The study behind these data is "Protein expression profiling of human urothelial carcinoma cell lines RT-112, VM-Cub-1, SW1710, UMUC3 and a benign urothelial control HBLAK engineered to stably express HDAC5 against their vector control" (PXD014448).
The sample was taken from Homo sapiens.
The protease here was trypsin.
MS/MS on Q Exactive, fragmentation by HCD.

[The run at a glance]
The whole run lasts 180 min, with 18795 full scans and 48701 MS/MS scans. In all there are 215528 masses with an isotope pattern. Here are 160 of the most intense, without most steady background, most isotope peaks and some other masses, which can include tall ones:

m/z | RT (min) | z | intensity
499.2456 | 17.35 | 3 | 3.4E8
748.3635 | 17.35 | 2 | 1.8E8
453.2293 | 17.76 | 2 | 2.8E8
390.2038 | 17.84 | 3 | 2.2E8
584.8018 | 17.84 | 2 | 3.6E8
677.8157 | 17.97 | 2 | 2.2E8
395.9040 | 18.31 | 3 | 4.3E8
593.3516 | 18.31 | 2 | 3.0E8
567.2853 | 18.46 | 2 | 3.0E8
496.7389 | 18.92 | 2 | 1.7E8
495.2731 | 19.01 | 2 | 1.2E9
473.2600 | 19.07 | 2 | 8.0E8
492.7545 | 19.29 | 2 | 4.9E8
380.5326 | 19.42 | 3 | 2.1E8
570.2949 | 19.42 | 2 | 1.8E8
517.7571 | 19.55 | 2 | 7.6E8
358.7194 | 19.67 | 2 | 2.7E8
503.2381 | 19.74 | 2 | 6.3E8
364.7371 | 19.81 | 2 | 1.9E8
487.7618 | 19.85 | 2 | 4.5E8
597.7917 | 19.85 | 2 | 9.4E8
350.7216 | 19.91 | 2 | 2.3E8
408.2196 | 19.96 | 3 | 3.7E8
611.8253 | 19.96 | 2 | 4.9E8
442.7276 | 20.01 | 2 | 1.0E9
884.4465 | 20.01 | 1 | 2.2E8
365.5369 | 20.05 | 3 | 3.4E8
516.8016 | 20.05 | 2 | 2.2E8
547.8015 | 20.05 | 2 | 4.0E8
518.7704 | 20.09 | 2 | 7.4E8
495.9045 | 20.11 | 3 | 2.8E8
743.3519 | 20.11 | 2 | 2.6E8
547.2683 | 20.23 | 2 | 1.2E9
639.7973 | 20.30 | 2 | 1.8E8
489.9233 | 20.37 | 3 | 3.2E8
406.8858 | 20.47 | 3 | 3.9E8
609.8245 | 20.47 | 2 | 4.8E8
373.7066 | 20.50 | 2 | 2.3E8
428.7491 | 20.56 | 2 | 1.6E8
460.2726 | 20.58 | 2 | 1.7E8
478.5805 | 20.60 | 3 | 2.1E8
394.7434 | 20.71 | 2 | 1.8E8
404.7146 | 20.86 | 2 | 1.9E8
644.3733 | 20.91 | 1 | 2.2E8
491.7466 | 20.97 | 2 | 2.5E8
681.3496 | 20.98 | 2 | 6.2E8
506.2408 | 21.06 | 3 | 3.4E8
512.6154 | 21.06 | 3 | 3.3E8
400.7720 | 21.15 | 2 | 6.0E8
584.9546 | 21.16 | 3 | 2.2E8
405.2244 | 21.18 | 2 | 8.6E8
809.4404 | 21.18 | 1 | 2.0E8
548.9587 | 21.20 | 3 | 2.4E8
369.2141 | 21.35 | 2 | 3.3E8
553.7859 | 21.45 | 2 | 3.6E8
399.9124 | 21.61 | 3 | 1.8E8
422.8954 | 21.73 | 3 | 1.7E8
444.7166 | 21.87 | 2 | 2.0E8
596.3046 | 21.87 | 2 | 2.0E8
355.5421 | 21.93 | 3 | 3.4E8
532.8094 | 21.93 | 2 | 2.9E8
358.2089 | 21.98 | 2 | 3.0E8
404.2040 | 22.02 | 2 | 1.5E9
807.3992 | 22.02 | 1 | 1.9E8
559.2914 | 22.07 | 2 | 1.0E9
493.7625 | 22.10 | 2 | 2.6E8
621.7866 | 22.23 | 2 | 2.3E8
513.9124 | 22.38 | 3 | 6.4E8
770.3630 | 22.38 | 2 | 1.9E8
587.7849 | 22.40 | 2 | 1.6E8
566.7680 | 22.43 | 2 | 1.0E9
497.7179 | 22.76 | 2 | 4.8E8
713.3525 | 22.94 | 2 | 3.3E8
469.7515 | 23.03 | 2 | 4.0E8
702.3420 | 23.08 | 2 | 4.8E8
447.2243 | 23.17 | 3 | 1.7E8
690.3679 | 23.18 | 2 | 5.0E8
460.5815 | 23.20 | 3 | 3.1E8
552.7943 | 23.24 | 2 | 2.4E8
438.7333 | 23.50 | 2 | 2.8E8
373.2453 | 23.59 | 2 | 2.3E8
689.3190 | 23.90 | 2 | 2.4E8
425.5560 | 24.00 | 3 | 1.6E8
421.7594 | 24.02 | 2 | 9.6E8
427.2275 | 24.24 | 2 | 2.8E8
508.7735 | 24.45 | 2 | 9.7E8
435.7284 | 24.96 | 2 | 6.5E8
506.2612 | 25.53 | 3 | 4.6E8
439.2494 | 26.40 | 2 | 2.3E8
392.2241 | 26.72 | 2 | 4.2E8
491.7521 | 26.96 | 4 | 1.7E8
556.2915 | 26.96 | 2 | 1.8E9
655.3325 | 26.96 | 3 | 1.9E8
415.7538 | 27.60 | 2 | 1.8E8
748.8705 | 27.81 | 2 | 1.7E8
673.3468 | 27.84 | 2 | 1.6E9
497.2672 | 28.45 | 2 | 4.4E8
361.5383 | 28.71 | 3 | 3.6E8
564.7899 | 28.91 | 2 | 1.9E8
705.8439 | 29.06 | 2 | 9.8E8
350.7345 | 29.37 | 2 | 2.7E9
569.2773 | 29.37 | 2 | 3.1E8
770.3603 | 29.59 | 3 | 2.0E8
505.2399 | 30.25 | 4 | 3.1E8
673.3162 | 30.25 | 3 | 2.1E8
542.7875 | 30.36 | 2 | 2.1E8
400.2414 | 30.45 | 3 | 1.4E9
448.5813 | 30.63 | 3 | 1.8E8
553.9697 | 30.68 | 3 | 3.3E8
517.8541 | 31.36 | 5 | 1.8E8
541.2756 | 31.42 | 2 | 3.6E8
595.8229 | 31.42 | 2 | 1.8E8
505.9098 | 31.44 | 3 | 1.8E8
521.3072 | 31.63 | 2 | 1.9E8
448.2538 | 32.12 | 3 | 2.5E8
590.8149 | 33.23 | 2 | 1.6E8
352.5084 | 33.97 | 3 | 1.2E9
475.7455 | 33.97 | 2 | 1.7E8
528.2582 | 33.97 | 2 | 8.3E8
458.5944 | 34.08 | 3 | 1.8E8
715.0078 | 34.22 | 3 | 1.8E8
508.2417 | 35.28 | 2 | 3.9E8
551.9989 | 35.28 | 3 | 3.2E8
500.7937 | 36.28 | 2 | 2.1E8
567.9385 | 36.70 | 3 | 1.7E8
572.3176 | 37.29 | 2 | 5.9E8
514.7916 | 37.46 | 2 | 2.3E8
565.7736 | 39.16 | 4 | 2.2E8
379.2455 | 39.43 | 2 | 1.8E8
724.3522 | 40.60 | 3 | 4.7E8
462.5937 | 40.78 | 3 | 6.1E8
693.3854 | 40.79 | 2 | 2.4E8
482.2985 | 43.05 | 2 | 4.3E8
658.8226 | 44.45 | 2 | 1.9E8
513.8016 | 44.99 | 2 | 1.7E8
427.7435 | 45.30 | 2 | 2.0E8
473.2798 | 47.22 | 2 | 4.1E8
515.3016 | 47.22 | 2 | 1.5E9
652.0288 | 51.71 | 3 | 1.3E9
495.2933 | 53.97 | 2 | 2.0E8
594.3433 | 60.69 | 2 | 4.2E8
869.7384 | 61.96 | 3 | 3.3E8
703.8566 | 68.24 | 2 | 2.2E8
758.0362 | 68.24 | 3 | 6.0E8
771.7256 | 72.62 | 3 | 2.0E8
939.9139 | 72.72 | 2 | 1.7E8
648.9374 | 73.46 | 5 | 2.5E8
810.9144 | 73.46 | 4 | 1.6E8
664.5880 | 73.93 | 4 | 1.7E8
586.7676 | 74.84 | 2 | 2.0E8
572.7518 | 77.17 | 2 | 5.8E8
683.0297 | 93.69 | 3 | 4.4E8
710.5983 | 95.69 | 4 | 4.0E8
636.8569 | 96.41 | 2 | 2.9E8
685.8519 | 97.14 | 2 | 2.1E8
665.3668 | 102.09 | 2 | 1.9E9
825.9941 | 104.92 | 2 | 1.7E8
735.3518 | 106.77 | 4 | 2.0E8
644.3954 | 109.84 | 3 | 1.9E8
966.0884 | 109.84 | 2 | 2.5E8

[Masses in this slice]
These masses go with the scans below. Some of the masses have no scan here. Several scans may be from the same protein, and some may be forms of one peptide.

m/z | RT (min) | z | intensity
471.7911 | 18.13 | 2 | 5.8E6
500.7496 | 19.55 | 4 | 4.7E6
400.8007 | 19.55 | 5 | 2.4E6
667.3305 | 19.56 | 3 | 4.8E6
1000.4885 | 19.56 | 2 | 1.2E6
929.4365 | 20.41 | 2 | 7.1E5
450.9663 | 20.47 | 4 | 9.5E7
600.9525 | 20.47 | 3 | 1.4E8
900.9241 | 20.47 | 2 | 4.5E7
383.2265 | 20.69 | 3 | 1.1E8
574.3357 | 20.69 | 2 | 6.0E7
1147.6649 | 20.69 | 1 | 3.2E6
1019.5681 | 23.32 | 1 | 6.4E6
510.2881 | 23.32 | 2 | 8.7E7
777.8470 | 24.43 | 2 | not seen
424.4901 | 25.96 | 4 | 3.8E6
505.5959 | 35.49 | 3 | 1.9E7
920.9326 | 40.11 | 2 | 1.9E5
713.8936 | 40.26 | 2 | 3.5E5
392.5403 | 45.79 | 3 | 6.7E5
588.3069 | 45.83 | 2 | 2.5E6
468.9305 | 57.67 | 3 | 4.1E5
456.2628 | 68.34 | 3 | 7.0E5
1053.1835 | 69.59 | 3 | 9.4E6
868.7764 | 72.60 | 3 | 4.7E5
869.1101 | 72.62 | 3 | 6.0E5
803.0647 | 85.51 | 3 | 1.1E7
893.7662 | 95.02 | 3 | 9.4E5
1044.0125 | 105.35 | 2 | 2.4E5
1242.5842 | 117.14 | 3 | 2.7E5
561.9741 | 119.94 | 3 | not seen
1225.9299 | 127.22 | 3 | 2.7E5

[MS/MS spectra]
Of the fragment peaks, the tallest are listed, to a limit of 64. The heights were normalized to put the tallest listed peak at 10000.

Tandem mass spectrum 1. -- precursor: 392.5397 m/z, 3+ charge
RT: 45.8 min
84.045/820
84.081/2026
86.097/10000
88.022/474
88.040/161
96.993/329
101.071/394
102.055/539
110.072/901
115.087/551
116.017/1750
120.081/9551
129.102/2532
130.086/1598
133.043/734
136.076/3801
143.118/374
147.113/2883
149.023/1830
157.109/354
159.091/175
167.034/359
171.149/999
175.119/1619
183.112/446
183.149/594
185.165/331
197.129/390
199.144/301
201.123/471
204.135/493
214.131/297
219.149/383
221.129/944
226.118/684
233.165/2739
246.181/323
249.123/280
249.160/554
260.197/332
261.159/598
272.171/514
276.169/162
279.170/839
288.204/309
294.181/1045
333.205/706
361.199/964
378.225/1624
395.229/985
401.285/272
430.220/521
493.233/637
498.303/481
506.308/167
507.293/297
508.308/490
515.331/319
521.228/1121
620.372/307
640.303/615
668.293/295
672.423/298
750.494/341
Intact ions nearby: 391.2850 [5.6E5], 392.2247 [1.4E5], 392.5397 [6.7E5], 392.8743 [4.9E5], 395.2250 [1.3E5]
Fragment annotation: 147.113 [y1 +K], 294.181 [y2 +F], 395.229 [y3 +T], 508.308 [y4 +I], 214.131 [b2 +RG], 361.199 [b3 +F], 521.228 [b4 +C[Carbamidomethyl]], 668.293 [b5 +F], 129.102 [y1-H2O], 130.086 [y1-NH3], 276.169 [y2-H2O], 333.205 [a3], 493.233 [a4], 640.303 [a5], 221.129 [internal-TF-CO], 233.165 [internal-FI-CO], 249.123 [internal-TF], 261.159 [internal-FI], 84.081 [imm K-NH3], 86.097 [imm L/I], 120.081 [imm F], 133.043 [imm C(cam)]
Candidate: RGFC[Carbamidomethyl]FITFK
Certainty: 99%
Protein: Heterogeneous nuclear ribonucleoprotein D0 (HNRNPD, Q14103)

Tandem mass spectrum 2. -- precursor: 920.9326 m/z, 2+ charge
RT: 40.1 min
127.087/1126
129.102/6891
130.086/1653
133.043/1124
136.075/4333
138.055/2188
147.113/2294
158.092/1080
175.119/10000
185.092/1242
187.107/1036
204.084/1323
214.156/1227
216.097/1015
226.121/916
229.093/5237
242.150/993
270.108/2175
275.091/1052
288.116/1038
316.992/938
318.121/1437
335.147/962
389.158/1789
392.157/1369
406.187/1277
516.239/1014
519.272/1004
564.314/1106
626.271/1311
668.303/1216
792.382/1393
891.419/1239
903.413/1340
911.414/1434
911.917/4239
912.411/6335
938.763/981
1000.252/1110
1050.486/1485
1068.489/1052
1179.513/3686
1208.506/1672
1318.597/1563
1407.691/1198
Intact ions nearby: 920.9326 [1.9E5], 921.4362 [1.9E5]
Fragment annotation: 175.119 [y1 +R], 335.147 [y2 +C[Carbamidomethyl]], 406.187 [y3 +A], 519.272 [y4 +L], 792.382 [y6 +C[Carbamidomethyl]I], 1050.486 [y8 +EE], 1179.513 [y9 +E], 668.303 [y10 2+ +R], 229.093 [b2 +NN], 392.157 [b3 +Y], 1208.506 [b9], 158.092 [y1-NH3], 318.121 [y2-NH3], 389.158 [y3-NH3], 903.413 [y7-H2O], 1318.597 [y10-NH3], 911.414 [precursor-H2O 2+], 911.917 [precursor-NH3 2+], 133.043 [imm C(cam)], 136.075 [imm Y], 912.411 [precursor-NH3 2+ 13C]
Candidate: NNYLREEEC[Carbamidomethyl]ILAC[Carbamidomethyl]R selected as M+1
Certainty: 99%
Protein: Kunitz-type protease inhibitor 1 (SPINT1, O43278)

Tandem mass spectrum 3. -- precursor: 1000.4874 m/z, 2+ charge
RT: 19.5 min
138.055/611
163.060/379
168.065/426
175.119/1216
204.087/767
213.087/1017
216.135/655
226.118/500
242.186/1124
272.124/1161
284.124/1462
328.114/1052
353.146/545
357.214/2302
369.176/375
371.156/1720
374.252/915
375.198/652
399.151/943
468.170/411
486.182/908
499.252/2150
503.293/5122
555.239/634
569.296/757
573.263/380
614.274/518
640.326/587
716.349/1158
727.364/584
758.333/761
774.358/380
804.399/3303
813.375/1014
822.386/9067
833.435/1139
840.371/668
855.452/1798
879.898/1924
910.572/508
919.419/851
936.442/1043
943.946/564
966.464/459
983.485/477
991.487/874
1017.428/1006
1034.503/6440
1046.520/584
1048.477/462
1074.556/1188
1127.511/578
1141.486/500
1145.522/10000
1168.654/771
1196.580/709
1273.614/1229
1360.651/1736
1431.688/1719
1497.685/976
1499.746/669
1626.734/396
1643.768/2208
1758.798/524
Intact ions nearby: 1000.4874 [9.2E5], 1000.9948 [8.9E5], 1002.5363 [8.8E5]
Fragment annotation: 374.252 [y3 +RAK], 503.293 [y4 +E], 804.399 [y6 +WD], 919.419 [y7 +D], 1048.477 [y8 +E], 1145.522 [y9 +P], 573.263 [y9 2+], 1273.614 [y10 +K], 1360.651 [y11 +S], 1431.688 [y12 +A], 716.349 [y12 2+], 1643.768 [y14 +PD], 822.386 [y14 2+], 1758.798 [y15 +D], 879.898 [y15 2+], 943.946 [y16 2+ +K], 242.186 [b2 +IK], 357.214 [b3 +D], 569.296 [b5 +PD], 640.326 [b6 +A], 727.364 [b7 +S], 855.452 [b8 +K], 1196.580 [b11 +PED], 1497.685 [b13 +WD], 1626.734 [b14 +E], 1127.511 [y9-H2O], 813.375 [y14-H2O 2+], 991.487 [precursor-H2O 2+], 213.087 [internal-DP], 216.135 [internal-SK], 284.124 [internal-PDA], 328.114 [internal-DPD], 371.156 [internal-PDAS], 399.151 [internal-DPDA], 499.252 [internal-PDASK]
Candidate: IKDPDASKPEDWDERAK
Certainty: 99%
Protein: Calreticulin (CALR, P27797)

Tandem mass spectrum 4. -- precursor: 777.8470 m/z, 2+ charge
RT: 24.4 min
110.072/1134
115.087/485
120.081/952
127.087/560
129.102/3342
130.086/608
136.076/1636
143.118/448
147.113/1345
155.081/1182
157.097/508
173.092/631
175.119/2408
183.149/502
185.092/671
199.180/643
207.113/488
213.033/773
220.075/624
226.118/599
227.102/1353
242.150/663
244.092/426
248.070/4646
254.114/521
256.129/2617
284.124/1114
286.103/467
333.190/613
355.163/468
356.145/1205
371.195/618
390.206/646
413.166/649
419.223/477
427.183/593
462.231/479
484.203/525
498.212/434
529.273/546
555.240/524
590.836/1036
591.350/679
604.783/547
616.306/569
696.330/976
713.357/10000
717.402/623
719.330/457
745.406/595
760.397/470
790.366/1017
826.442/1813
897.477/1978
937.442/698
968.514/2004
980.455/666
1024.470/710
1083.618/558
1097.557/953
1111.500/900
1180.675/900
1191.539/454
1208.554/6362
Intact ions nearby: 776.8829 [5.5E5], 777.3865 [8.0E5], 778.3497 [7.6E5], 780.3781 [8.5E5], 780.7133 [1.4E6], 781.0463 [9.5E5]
Fragment annotation: 175.119 [y1 +R], 333.190 [y3 +SA], 462.231 [y4 +E], 719.330 [y6 +QE], 790.366 [y7 +A], 937.442 [y8 +F], 1024.470 [y9 +S], 1111.500 [y10 +S], 1208.554 [y11 +P], 604.783 [y11 2+], 248.070 [b2 +SC[Carbamidomethyl]], 1191.539 [y11-NH3], 220.075 [a2], 371.195 [internal-VPSS], 120.081 [imm F]
Candidate: SC[Carbamidomethyl]VPSSFAQEESAR
Certainty: 99%
Protein: Protein FAM83B (FAM83B, Q5T0W9)

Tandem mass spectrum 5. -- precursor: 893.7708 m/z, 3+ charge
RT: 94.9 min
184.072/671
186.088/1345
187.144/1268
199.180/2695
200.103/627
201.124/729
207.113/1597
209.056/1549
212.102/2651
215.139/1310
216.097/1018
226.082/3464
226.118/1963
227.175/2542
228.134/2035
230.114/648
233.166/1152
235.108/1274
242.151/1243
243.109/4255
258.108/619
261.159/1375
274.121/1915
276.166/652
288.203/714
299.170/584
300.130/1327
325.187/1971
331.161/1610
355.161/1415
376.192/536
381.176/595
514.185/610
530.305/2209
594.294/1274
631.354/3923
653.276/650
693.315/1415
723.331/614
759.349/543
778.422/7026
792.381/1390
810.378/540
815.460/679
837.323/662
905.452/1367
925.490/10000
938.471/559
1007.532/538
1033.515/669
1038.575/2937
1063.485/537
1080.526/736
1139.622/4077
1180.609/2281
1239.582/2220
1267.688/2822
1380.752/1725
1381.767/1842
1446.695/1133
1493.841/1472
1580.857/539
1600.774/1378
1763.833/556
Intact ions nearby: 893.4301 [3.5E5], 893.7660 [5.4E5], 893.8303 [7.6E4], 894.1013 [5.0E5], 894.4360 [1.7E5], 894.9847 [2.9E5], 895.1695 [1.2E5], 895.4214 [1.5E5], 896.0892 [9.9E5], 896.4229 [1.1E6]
Fragment annotation: 594.294 [y5], 355.161 [y6 2+ +D], 810.378 [y7 +T], 938.471 [y8 +K], 1239.582 [y10 +WD], 1600.774 [y13 +TFI], 1763.833 [y14 +Y], 235.108 [b2 +SF], 792.381 [y13-NH3 2+], 207.113 [a2]
Candidate: SFQASPNLAYTFIWDKTDAYGQR
Certainty: 90%
Protein: Teneurin-2 (TENM2, Q9NT68)

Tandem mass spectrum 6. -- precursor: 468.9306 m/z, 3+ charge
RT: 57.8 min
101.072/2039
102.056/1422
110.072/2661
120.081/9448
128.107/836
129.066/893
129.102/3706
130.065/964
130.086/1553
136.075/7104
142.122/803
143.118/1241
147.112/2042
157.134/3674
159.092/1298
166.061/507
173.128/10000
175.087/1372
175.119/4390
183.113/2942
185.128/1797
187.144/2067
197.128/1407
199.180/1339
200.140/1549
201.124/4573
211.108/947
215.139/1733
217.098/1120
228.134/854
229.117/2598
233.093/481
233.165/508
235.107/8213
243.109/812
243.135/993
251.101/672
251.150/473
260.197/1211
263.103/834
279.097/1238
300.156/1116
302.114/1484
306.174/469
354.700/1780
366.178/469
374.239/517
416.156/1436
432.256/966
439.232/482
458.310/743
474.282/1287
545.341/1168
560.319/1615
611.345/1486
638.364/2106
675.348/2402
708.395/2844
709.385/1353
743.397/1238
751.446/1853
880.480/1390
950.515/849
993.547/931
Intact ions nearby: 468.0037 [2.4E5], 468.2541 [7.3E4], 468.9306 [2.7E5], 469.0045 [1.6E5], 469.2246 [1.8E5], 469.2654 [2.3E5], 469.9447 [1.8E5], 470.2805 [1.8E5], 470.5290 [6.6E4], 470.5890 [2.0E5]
Fragment annotation: 175.119 [y1 +R], 474.282 [y3 +WL], 611.345 [y4 +H], 306.174 [y4 2+], 708.395 [y5 +P], 354.700 [y5 2+], 950.515 [y7 +EL], 228.134 [b2 +LN], 211.108 [b2-NH3], 200.140 [a2], 101.072 [imm Q], 102.056 [imm E], 110.072 [imm H], 159.092 [imm W]
Candidate: LNQVELPHWLR
Certainty: 99%
Protein: Phosphatidylserine decarboxylase proenzyme, mitochondrial (PISD, Q9UG56)

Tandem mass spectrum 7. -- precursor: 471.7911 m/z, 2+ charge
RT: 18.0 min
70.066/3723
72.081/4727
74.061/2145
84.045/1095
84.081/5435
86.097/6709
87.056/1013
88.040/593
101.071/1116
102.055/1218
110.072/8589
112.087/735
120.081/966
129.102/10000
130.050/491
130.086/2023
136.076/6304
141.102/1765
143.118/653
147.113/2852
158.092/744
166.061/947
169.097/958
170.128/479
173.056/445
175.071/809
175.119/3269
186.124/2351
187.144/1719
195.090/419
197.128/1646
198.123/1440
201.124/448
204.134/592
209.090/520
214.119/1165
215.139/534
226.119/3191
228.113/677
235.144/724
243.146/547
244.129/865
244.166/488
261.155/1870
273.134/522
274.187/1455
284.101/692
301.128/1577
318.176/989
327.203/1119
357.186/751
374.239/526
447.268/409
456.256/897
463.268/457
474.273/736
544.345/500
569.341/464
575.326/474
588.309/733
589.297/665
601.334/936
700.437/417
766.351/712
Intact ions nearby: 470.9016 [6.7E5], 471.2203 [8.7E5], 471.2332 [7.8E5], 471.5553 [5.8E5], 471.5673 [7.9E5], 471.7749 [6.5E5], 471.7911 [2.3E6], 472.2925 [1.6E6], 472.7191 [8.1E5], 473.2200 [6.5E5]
Fragment annotation: 147.113 [y1 +K], 261.155 [y2 +N], 374.239 [y3 +I], 244.166 [y4 2+ +L], 700.437 [y6 +NV], 243.146 [b2 +[Carbamidomethyl]-GK], 357.186 [b3 +N], 456.256 [b4 +V], 569.341 [b5 +L], 129.102 [y1-H2O], 130.086 [y1-NH3], 244.129 [y2-NH3], 226.119 [b2-NH3], 87.056 [a1], 327.203 [internal-NVL], 72.081 [imm V], 84.081 [imm K-NH3], 86.097 [imm L/I]
Candidate: [Carbamidomethyl]-GKNVLINK
Certainty: 55%
Other candidates: GK[Carbamidomethyl]NVLINK (prob. 15%); something else (prob. 30%)
These differ only in where the modification sits.
Protein: Calreticulin (CALR, P27797), if the peptide is right

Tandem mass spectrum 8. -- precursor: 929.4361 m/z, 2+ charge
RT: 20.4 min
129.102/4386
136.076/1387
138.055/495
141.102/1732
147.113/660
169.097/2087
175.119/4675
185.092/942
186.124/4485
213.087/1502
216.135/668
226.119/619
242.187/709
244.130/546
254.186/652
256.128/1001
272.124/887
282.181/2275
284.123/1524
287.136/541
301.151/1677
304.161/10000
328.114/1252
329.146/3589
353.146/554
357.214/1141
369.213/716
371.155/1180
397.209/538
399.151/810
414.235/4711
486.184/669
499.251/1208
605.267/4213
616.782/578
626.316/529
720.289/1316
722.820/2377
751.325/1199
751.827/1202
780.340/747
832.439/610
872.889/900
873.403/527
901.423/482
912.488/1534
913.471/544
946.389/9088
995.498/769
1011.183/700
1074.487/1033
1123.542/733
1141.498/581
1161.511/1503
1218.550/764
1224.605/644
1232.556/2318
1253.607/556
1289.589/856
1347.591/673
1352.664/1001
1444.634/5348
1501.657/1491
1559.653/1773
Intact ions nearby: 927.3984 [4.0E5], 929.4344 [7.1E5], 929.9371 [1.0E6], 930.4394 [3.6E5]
Fragment annotation: 175.119 [y1 +R], 304.161 [y2 +E], 605.267 [y4 +WD], 720.289 [y5 +D], 946.389 [y7 +PE], 1074.487 [y8 +K], 1161.511 [y9 +S], 1232.556 [y10 +A], 616.782 [y10 2+], 1347.591 [y11 +D], 1444.634 [y12 +P], 722.820 [y12 2+], 1559.653 [y13 +D], 780.340 [y13 2+], 872.889 [y14 2+ +K[Carbamidomethyl]], 414.235 [b3 +IK[Carbamidomethyl]D], 626.316 [b5 +PD], 912.488 [b8 +ASK], 1253.607 [b11 +PED], 287.136 [y2-NH3], 282.181 [b2-NH3], 397.209 [b3-NH3], 185.092 [internal-DP-CO], 213.087 [internal-DP], 216.135 [internal-SK], 284.123 [internal-PDA], 301.151 [internal-K[Carbamidomethyl]D], 328.114 [internal-DPD], 371.155 [internal-PDAS], 399.151 [internal-DPDA], 499.251 [internal-PDASK]
Candidate: IK[Carbamidomethyl]DPDASKPEDWDER
Certainty: 35%
Other candidates: [Carbamidomethyl]-IKDPDASKPEDWDER (prob. 35%); something else (prob. 30%)
These differ only in where the modification sits.
Protein: Calreticulin (CALR, P27797), if the peptide is right

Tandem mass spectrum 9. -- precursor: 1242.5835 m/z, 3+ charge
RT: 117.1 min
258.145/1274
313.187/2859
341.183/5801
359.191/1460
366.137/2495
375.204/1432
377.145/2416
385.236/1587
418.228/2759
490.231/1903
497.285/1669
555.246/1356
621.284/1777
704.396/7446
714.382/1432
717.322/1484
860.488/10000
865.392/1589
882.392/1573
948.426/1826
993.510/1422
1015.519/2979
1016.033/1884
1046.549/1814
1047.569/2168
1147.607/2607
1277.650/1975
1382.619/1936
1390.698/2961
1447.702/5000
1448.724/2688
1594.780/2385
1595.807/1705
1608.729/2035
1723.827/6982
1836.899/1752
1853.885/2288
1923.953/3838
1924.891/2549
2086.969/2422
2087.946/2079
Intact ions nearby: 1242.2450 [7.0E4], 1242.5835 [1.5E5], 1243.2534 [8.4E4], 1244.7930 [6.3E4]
Fragment annotation: -
Candidate: none found

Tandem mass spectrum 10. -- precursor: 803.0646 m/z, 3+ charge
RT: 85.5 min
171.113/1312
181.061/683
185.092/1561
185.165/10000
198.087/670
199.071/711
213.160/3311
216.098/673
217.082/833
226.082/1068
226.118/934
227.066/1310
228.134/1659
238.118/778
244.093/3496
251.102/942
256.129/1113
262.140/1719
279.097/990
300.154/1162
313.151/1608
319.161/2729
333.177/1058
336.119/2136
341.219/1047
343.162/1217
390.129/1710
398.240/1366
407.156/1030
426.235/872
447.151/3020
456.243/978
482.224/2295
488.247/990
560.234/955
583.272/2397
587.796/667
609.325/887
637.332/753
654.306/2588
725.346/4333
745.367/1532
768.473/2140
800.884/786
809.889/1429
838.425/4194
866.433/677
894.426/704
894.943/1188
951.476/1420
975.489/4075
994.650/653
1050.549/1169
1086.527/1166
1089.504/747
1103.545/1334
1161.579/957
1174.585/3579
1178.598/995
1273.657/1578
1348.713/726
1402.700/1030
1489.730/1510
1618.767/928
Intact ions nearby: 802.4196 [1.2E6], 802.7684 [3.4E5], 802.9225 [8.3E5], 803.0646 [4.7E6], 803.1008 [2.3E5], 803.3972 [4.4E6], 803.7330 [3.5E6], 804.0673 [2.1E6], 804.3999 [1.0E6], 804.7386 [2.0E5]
Fragment annotation: 262.140 [y2 +DK], 319.161 [y3 +G], 482.224 [y4 +Y], 583.272 [y5 +T], 654.306 [y6 +A], 725.346 [y7 +A], 838.425 [y8 +L], 975.489 [y9 +H], 488.247 [y9 2+], 1103.545 [y10 +Q], 1174.585 [y11 +A], 587.796 [y11 2+], 1273.657 [y12 +V], 637.332 [y12 2+], 1402.700 [y13 +E], 1489.730 [y14 +S], 745.367 [y14 2+], 1618.767 [y15 +E], 809.889 [y15 2+], 866.433 [y16 2+ +L], 894.943 [y17 2+ +G], 213.160 [b2 +LV], 341.219 [b3 +Q], 456.243 [b4 +D], 1086.527 [y10-NH3], 800.884 [y15-H2O 2+], 1089.504 [y20-NH3 2+], 185.165 [a2], 171.113 [internal-GL], 199.071 [internal-ES-H2O], 216.098 [internal-QD-CO], 217.082 [internal-ES], 228.134 [internal-VQ], 244.093 [internal-QD], 251.102 [internal-DY-CO], 279.097 [internal-DY], 300.154 [internal-GLE], 336.119 [internal-DYG], 343.162 [internal-VQD], 407.156 [internal-QDY]
Candidate: LVQDYGLESEVAQHLAATYGDK
Certainty: 99%
Protein: Glycerol-3-phosphate dehydrogenase, mitochondrial (GPD2, P43304)

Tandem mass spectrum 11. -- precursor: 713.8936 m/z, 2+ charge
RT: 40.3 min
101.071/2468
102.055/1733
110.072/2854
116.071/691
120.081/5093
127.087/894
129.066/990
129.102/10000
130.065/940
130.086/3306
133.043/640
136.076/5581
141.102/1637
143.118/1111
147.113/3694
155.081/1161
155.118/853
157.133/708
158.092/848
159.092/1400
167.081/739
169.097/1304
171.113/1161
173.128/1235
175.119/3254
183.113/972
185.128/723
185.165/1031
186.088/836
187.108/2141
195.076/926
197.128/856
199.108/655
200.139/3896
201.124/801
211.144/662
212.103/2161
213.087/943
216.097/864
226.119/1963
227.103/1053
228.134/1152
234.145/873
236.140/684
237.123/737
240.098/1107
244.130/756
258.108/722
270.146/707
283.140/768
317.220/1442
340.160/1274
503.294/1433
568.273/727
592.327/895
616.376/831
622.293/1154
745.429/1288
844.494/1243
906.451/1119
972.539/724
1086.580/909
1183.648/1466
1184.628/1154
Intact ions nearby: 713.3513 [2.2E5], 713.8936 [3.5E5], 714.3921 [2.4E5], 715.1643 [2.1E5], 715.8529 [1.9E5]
Fragment annotation: 147.113 [y1 +K], 317.220 [y3 +GL], 503.294 [y4 +W], 616.376 [y5 +L], 745.429 [y6 +E], 844.494 [y7 +V], 972.539 [y8 +Q], 1086.580 [y9 +N], 1183.648 [y10 +P], 592.327 [y10 2+], 244.130 [b2 +KD], 129.102 [y1-H2O], 130.086 [y1-NH3], 226.119 [b2-H2O], 227.103 [b2-NH3], 906.451 [b8-H2O], 340.160 [internal-PNQ], 568.273 [internal-PNQVE], 101.071 [imm Q], 102.055 [imm E], 159.092 [imm W]
Candidate: KDPNQVELWGLK
Certainty: 90%
Protein: Kunitz-type protease inhibitor 1 (SPINT1, O43278)

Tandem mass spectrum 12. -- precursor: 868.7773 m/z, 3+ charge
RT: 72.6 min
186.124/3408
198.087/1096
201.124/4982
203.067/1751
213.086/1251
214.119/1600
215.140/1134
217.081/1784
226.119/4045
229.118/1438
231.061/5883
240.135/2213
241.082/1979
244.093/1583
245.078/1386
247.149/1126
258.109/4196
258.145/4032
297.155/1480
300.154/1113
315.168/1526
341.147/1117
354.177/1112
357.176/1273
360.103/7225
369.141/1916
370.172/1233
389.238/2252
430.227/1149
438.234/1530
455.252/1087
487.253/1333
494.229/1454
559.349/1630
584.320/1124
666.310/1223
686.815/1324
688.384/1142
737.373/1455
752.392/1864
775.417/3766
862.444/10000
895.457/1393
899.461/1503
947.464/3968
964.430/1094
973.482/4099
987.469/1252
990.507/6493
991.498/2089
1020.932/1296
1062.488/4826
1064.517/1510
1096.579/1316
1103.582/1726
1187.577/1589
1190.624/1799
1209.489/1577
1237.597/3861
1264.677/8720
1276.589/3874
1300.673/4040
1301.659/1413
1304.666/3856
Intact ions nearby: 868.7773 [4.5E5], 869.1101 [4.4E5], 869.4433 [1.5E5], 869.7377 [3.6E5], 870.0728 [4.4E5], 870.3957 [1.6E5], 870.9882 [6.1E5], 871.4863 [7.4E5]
Fragment annotation: 389.238 [y3 +LEK], 559.349 [y5 +GL], 688.384 [y6 +E], 775.417 [y7 +S], 862.444 [y8 +S], 990.507 [y9 +Q], 1103.582 [y10 +L], 1190.624 [y11 +S], 1304.666 [y12 +N], 201.124 [b2 +LS], 258.145 [b3 +G], 1187.577 [b11], 973.482 [y9-NH3], 1237.597 [y23-NH3 2+], 240.135 [b3-H2O], 297.155 [internal-PQA], 300.154 [internal-EGL], 315.168 [internal-INS], 354.177 [internal-GPQA], 357.176 [internal-NEI], 370.172 [internal-SGPQ]
Candidate: LSGPQAFDKNEINSLQSSEGLLEK
Certainty: 99%
Protein: Mediator of RNA polymerase II transcription subunit 17 (MED17, Q9NVC6)

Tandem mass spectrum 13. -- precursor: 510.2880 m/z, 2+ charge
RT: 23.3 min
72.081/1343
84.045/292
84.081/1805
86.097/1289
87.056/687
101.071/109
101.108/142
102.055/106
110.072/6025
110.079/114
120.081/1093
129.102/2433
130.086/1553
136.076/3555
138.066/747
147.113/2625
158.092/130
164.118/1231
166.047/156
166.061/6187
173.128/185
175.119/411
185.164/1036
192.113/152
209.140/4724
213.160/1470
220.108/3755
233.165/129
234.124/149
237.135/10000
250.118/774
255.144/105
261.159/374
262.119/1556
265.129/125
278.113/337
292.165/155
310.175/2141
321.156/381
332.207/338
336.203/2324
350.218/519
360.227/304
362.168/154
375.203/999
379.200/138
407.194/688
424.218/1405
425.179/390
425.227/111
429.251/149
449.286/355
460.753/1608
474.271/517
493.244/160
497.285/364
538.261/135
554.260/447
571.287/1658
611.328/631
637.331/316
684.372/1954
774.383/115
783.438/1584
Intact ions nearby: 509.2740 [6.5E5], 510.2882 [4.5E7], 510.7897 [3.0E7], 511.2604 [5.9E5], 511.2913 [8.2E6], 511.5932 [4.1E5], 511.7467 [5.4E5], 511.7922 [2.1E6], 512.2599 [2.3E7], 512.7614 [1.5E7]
Fragment annotation: 147.113 [y1 +K], 310.175 [y2 +Y], 424.218 [y3 +N], 571.287 [y4 +F], 684.372 [y5 +I], 783.438 [y6 +V], 460.753 [y7 2+ +H], 237.135 [b2 +VH], 336.203 [b3 +V], 449.286 [b4 +I], 129.102 [y1-H2O], 130.086 [y1-NH3], 292.165 [y2-H2O], 407.194 [y3-NH3], 554.260 [y4-NH3], 209.140 [a2], 185.164 [internal-VI-CO], 213.160 [internal-VI], 233.165 [internal-IF-CO], 234.124 [internal-FN-CO], 250.118 [internal-NY-CO], 261.159 [internal-IF], 262.119 [internal-FN], 278.113 [internal-NY], 350.218 [internal-HVI], 360.227 [internal-VIF], 375.203 [internal-IFN], 425.179 [internal-FNY], 474.271 [internal-VIFN], 497.285 [internal-HVIF], 72.081 [imm V], 84.081 [imm K-NH3], 86.097 [imm L/I], 87.056 [imm N], 101.108 [imm K], 110.072 [imm H], 120.081 [imm F], 136.076 [imm Y]
Candidate: VHVIFNYK
Certainty: 99%
Protein: Calreticulin (CALR, P27797)

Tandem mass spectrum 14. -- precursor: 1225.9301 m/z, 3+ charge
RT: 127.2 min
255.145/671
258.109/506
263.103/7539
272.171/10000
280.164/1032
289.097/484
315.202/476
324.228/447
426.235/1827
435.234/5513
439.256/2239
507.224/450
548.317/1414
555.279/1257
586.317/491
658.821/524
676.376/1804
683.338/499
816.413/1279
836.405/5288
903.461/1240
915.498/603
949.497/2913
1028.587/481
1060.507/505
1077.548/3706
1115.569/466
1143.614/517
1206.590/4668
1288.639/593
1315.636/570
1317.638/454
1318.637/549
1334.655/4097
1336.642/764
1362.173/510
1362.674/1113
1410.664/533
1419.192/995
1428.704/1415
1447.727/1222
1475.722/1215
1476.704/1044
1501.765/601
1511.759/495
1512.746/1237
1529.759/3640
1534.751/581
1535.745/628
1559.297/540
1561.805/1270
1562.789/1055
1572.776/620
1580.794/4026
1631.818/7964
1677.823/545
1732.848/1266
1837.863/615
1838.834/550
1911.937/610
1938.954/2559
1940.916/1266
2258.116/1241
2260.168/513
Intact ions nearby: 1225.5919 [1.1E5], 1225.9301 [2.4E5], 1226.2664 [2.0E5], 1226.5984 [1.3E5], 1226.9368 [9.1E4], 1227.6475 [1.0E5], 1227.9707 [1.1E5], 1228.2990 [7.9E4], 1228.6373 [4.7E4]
Fragment annotation: -
Candidate: unassigned

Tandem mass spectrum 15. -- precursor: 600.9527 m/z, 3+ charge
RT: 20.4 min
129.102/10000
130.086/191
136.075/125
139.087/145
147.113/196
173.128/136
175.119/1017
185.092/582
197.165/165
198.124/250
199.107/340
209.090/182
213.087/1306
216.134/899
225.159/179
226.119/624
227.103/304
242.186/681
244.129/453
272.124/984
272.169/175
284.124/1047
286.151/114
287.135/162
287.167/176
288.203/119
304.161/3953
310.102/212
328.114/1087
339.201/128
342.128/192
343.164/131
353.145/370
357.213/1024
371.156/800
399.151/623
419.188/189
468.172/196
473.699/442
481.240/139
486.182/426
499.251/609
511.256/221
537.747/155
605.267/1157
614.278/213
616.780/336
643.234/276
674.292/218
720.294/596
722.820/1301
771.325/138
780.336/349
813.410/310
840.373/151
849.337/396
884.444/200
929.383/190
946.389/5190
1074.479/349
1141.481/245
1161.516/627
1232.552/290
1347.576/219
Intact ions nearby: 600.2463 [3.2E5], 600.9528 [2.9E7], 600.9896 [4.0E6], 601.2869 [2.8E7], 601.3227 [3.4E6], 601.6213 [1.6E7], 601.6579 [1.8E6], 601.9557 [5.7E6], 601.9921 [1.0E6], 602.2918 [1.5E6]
Relative to scan 3, this peptide measures about 199.12 Da lighter. Recurring here: scan 3's b2 and b3. Shifted by that mass: that scan's y4 to 304.161 (y2 here), y6 to 605.267 (y4 here), y7 to 720.294 (y5 here), y8 to 849.337 (y6 here), y9 to 946.389 (y7 here).
Fragment annotation: 175.119 [y1 +R], 304.161 [y2 +E], 419.188 [y3 +D], 605.267 [y4 +W], 720.294 [y5 +D], 849.337 [y6 +E], 946.389 [y7 +P], 473.699 [y7 2+], 1074.479 [y8 +K], 537.747 [y8 2+], 1161.516 [y9 +S], 1232.552 [y10 +A], 616.780 [y10 2+], 1347.576 [y11 +D], 674.292 [y11 2+], 722.820 [y12 2+ +P], 780.336 [y13 2+ +D], 242.186 [b2 +IK], 357.213 [b3 +D], 286.151 [y2-H2O], 287.135 [y2-NH3], 771.325 [y13-H2O 2+], 225.159 [b2-NH3], 339.201 [b3-H2O], 185.092 [internal-DP-CO], 198.124 [internal-SK-H2O], 199.107 [internal-PE-CO], 209.090 [internal-PE-H2O], 213.087 [internal-DP], 216.134 [internal-SK], 227.103 [internal-PE], 244.129 [internal-KD], 284.124 [internal-PDA], 328.114 [internal-DPD], 342.128 [internal-PED], 371.156 [internal-PDAS], 399.151 [internal-DPDA], 499.251 [internal-PDASK], 643.234 [internal-PEDWD]
Candidate: IKDPDASKPEDWDER
Certainty: 99%
Protein: Calreticulin (CALR, P27797)

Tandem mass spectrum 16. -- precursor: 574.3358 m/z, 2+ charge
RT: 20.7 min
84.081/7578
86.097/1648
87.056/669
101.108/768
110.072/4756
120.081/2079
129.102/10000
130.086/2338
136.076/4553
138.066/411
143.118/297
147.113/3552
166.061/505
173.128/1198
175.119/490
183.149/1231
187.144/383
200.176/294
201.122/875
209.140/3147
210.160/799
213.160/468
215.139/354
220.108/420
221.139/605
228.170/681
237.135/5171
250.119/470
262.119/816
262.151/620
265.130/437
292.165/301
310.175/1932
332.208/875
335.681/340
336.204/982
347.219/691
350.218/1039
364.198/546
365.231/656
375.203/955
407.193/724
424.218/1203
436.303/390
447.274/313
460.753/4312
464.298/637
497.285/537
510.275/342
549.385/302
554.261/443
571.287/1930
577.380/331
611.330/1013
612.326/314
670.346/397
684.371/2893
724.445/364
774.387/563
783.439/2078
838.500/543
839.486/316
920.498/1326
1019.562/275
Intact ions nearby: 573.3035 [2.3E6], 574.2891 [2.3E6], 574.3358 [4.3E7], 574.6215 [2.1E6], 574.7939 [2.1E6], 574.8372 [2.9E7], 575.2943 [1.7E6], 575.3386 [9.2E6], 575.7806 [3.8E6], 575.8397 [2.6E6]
Against scan 13, this peptide measures about 128.10 Da heavier. The peaks in common include that scan's y1, y2, y3, y4, y5, y6 and y7 2+. Shifted by that mass: that scan's b2 to 365.231 (b3 here), b3 to 464.298 (b4 here), b4 to 577.380 (b5 here).
Fragment annotation: 147.113 [y1 +K], 310.175 [y2 +Y], 424.218 [y3 +N], 571.287 [y4 +F], 684.371 [y5 +I], 783.439 [y6 +V], 920.498 [y7 +H], 460.753 [y7 2+], 1019.562 [y8 +V], 228.170 [b2 +KV], 365.231 [b3 +H], 464.298 [b4 +V], 577.380 [b5 +I], 724.445 [b6 +F], 838.500 [b7 +N], 129.102 [y1-H2O], 130.086 [y1-NH3], 292.165 [y2-H2O], 407.193 [y3-NH3], 554.261 [y4-NH3], 210.160 [b2-H2O], 347.219 [b3-H2O], 447.274 [b4-NH3], 101.108 [a1], 200.176 [a2], 436.303 [a4], 549.385 [a5], 209.140 [internal-VH-CO], 213.160 [internal-VI], 237.135 [internal-VH], 262.119 [internal-FN], 336.204 [internal-VHV], 350.218 [internal-HVI], 375.203 [internal-IFN], 497.285 [internal-HVIF], 84.081 [imm K-NH3], 86.097 [imm L/I], 87.056 [imm N], 110.072 [imm H], 120.081 [imm F], 136.076 [imm Y]
Candidate: KVHVIFNYK
Certainty: 99%
Protein: Calreticulin (CALR, P27797)

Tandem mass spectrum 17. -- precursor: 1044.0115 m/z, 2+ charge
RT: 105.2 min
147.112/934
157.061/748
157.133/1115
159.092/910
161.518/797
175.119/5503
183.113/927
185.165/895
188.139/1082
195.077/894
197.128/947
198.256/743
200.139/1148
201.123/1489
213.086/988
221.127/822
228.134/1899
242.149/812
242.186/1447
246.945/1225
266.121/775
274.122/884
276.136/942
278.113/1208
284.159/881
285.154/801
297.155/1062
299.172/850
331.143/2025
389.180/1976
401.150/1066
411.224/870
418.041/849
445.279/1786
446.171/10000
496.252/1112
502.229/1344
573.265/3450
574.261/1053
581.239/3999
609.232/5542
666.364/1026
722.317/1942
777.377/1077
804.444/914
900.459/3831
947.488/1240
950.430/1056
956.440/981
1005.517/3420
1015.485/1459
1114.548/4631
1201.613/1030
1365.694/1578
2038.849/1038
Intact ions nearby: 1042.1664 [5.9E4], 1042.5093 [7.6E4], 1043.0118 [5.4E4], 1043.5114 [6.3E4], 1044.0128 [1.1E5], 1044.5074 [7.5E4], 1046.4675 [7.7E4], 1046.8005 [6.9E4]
Fragment annotation: 147.112 [y1 +K], 445.279 [y4 +NLA], 1005.517 [y10], 1365.694 [y13 +FNV], 331.143 [b2 +[Carbamidomethyl]-IC[Carbamidomethyl]], 446.171 [b3 +D], 609.232 [b4 +Y], 722.317 [b5 +L], 200.139 [y2-H2O], 201.123 [y2-NH3], 1201.613 [y12-NH3], 581.239 [a4], 299.172 [internal-ALN]
Candidate: [Carbamidomethyl]-IC[Carbamidomethyl]DYLFNVSDSSALNLAK
Certainty: 40%
Other candidates: something else (prob. 60%)
Protein: Double-stranded RNA-specific adenosine deaminase (ADAR, P55265), if the peptide is right

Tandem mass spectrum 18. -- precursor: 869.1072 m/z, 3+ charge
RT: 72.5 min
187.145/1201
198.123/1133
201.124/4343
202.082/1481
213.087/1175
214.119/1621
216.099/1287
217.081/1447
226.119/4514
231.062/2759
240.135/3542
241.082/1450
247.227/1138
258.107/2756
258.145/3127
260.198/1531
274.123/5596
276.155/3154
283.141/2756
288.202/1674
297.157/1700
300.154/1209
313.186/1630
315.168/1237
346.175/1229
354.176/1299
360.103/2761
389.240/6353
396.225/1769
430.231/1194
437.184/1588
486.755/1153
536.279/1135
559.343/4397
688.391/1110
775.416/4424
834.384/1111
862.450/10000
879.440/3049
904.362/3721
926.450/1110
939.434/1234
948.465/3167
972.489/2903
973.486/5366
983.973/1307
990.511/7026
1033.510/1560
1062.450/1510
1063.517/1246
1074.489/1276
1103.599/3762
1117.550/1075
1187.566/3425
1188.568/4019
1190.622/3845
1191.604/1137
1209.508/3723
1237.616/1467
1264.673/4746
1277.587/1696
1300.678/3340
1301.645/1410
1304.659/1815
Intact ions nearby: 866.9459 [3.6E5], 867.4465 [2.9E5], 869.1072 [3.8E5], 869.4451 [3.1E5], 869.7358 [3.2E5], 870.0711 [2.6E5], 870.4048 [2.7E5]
Compared with scan 12, the neutral mass is about 0.99 Da heavier. Shared peaks include scan 12's y5, y6, y7, y8, y9, y10, y11 and y12. Moved by the same mass: that scan's b11 to 1188.568.
Fragment annotation: 276.155 [y2 +EK], 389.240 [y3 +L], 559.343 [y5 +GL], 688.391 [y6 +E], 775.416 [y7 +S], 862.450 [y8 +S], 990.511 [y9 +Q], 1103.599 [y10 +L], 1190.622 [y11 +S], 1304.659 [y12 +N], 201.124 [b2 +LS], 258.145 [b3 +G], 1188.568 [b11], 1301.645 [b12 +I], 972.489 [y9-H2O], 973.486 [y9-NH3], 486.755 [y9-H2O 2+], 1117.550 [y20-NH3 2+], 1237.616 [y23-H2O 2+], 240.135 [b3-H2O], 536.279 [b6-H2O], 198.123 [internal-PQ-CO], 202.082 [internal-NS], 216.099 [internal-QS], 217.081 [internal-SE], 226.119 [internal-PQ], 283.141 [internal-GPQ], 297.157 [internal-PQA], 300.154 [internal-EGL], 315.168 [internal-INS], 354.176 [internal-GPQA]
Candidate: LSGPQAFDKN[Deamidated]EINSLQSSEGLLEK
Certainty: 75%
Other candidates: LSGPQAFDKNEINSLQSSEGLLEK selected as M+1 (prob. 10%); LSGPQ[Deamidated]AFDKNEINSLQSSEGLLEK (prob. 10%)
Protein: Mediator of RNA polymerase II transcription subunit 17 (MED17, Q9NVC6)

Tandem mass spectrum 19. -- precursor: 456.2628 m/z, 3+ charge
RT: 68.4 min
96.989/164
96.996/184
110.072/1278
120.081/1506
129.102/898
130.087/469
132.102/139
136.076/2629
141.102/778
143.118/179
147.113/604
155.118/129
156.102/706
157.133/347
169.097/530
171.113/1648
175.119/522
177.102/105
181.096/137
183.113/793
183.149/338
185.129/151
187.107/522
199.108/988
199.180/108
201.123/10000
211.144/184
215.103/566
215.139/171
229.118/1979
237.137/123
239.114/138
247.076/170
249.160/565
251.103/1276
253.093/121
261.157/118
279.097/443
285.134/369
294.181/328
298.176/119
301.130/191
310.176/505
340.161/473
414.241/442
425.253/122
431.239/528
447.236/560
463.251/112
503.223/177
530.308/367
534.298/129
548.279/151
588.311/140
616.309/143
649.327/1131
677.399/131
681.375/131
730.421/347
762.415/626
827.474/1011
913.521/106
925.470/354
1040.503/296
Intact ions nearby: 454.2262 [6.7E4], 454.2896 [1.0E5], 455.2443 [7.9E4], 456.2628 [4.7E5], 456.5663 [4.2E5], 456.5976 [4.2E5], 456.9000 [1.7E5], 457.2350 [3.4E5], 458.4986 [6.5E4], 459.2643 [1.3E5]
Fragment annotation: 147.113 [y1 +K], 294.181 [y2 +F], 431.239 [y3 +H], 530.308 [y4 +V], 730.421 [y6 +TV], 827.474 [y7 +P], 414.241 [y7 2+], 229.118 [b2 +DI], 129.102 [y1-H2O], 130.087 [y1-NH3], 201.123 [a2], 171.113 [internal-PT-CO], 181.096 [internal-PT-H2O], 183.149 [internal-LP-CO], 199.108 [internal-PT], 211.144 [internal-LP], 237.137 [internal-VH], 285.134 [internal-HF], 298.176 [internal-PTV], 681.375 [internal-PTVVHF], 110.072 [imm H], 120.081 [imm F]
Candidate: DILPTPTVVHFK
Certainty: 99%
Protein: Tensin-4 (TNS4, Q8IZW8)

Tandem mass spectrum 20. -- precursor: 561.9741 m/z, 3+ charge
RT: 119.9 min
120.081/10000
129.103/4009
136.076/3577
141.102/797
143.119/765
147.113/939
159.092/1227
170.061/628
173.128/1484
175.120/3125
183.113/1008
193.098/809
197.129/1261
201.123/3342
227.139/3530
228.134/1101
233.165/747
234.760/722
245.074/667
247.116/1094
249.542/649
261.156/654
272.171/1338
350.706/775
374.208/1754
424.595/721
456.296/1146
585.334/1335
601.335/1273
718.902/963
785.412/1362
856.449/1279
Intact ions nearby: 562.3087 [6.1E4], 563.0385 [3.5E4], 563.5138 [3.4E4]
Fragment annotation: 175.120 [y1 +R], 272.171 [y2 +P], 456.296 [y4 +AL], 585.334 [y5 +E], 785.412 [y7 +AE], 856.449 [y8 +A], 227.139 [b2 +[Acetyl]-LA], 374.208 [b3 +F], 601.335 [b5 +LN], 228.134 [internal-LN], 120.081 [imm F]
Candidate: [Acetyl]-LAFLNVQAAEEALPR
Certainty: 85%
Other candidates: something else (prob. 15%)
Protein: Glycerol-3-phosphate dehydrogenase, mitochondrial (GPD2, P43304)

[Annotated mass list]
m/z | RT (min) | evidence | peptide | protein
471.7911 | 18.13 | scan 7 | [Carbamidomethyl]-GKNVLINK (uncertain) | CALR, if the peptide is right
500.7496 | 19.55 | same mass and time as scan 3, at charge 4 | IKDPDASKPEDWDERAK | CALR
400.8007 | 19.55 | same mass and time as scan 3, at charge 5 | IKDPDASKPEDWDERAK | CALR
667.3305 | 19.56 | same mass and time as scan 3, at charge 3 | IKDPDASKPEDWDERAK | CALR
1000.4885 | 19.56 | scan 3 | IKDPDASKPEDWDERAK | CALR
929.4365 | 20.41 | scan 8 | IK[Carbamidomethyl]DPDASKPEDWDER (only a guess) | CALR, if the peptide is right
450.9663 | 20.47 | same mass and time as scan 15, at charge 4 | IKDPDASKPEDWDER | CALR
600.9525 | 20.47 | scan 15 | IKDPDASKPEDWDER | CALR
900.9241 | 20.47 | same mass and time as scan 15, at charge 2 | IKDPDASKPEDWDER | CALR
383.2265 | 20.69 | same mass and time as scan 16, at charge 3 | KVHVIFNYK | CALR
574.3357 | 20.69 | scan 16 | KVHVIFNYK | CALR
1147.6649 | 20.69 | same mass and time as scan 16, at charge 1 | KVHVIFNYK | CALR
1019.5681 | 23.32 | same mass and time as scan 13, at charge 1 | VHVIFNYK | CALR
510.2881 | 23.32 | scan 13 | VHVIFNYK | CALR
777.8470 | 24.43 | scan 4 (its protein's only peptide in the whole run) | SC[Carbamidomethyl]VPSSFAQEESAR | FAM83B (rests on one peptide)
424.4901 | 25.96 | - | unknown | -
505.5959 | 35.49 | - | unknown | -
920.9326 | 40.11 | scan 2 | NNYLREEEC[Carbamidomethyl]ILAC[Carbamidomethyl]R selected as M+1 | SPINT1
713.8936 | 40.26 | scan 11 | KDPNQVELWGLK | SPINT1
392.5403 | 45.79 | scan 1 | RGFC[Carbamidomethyl]FITFK | HNRNPD
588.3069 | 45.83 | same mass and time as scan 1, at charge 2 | RGFC[Carbamidomethyl]FITFK | HNRNPD
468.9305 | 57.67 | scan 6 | LNQVELPHWLR | PISD
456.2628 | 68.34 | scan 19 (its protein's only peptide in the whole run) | DILPTPTVVHFK | TNS4 (rests on one peptide)
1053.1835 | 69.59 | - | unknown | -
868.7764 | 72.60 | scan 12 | LSGPQAFDKNEINSLQSSEGLLEK | MED17
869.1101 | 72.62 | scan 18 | LSGPQAFDKN[Deamidated]EINSLQSSEGLLEK (modification uncertain) | MED17
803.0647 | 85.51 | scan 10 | LVQDYGLESEVAQHLAATYGDK | GPD2
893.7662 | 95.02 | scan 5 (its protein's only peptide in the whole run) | SFQASPNLAYTFIWDKTDAYGQR | TENM2 (rests on one peptide)
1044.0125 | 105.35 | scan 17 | [Carbamidomethyl]-IC[Carbamidomethyl]DYLFNVSDSSALNLAK (only a guess) | ADAR, if the peptide is right
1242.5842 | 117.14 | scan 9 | unknown | -
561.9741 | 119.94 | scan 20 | [Acetyl]-LAFLNVQAAEEALPR | GPD2
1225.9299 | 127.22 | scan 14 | unknown | -

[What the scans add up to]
- Scans 2 and 11: 2 peptides of Kunitz-type protease inhibitor 1 (SPINT1, O43278). These scans cover residues 203-214 and 288-301 of its 529 residues.
- Scans 3, 13, 15 and 16: 4 peptides of Calreticulin (CALR, P27797). These scans cover residues 143-151 and 208-224 of its 417 residues. Scans 7 and 8 may belong here too.
- Scans 10 and 20: 2 peptides of Glycerol-3-phosphate dehydrogenase, mitochondrial (GPD2, P43304). These scans cover residues 483-504 and 558-572 of its 727 residues.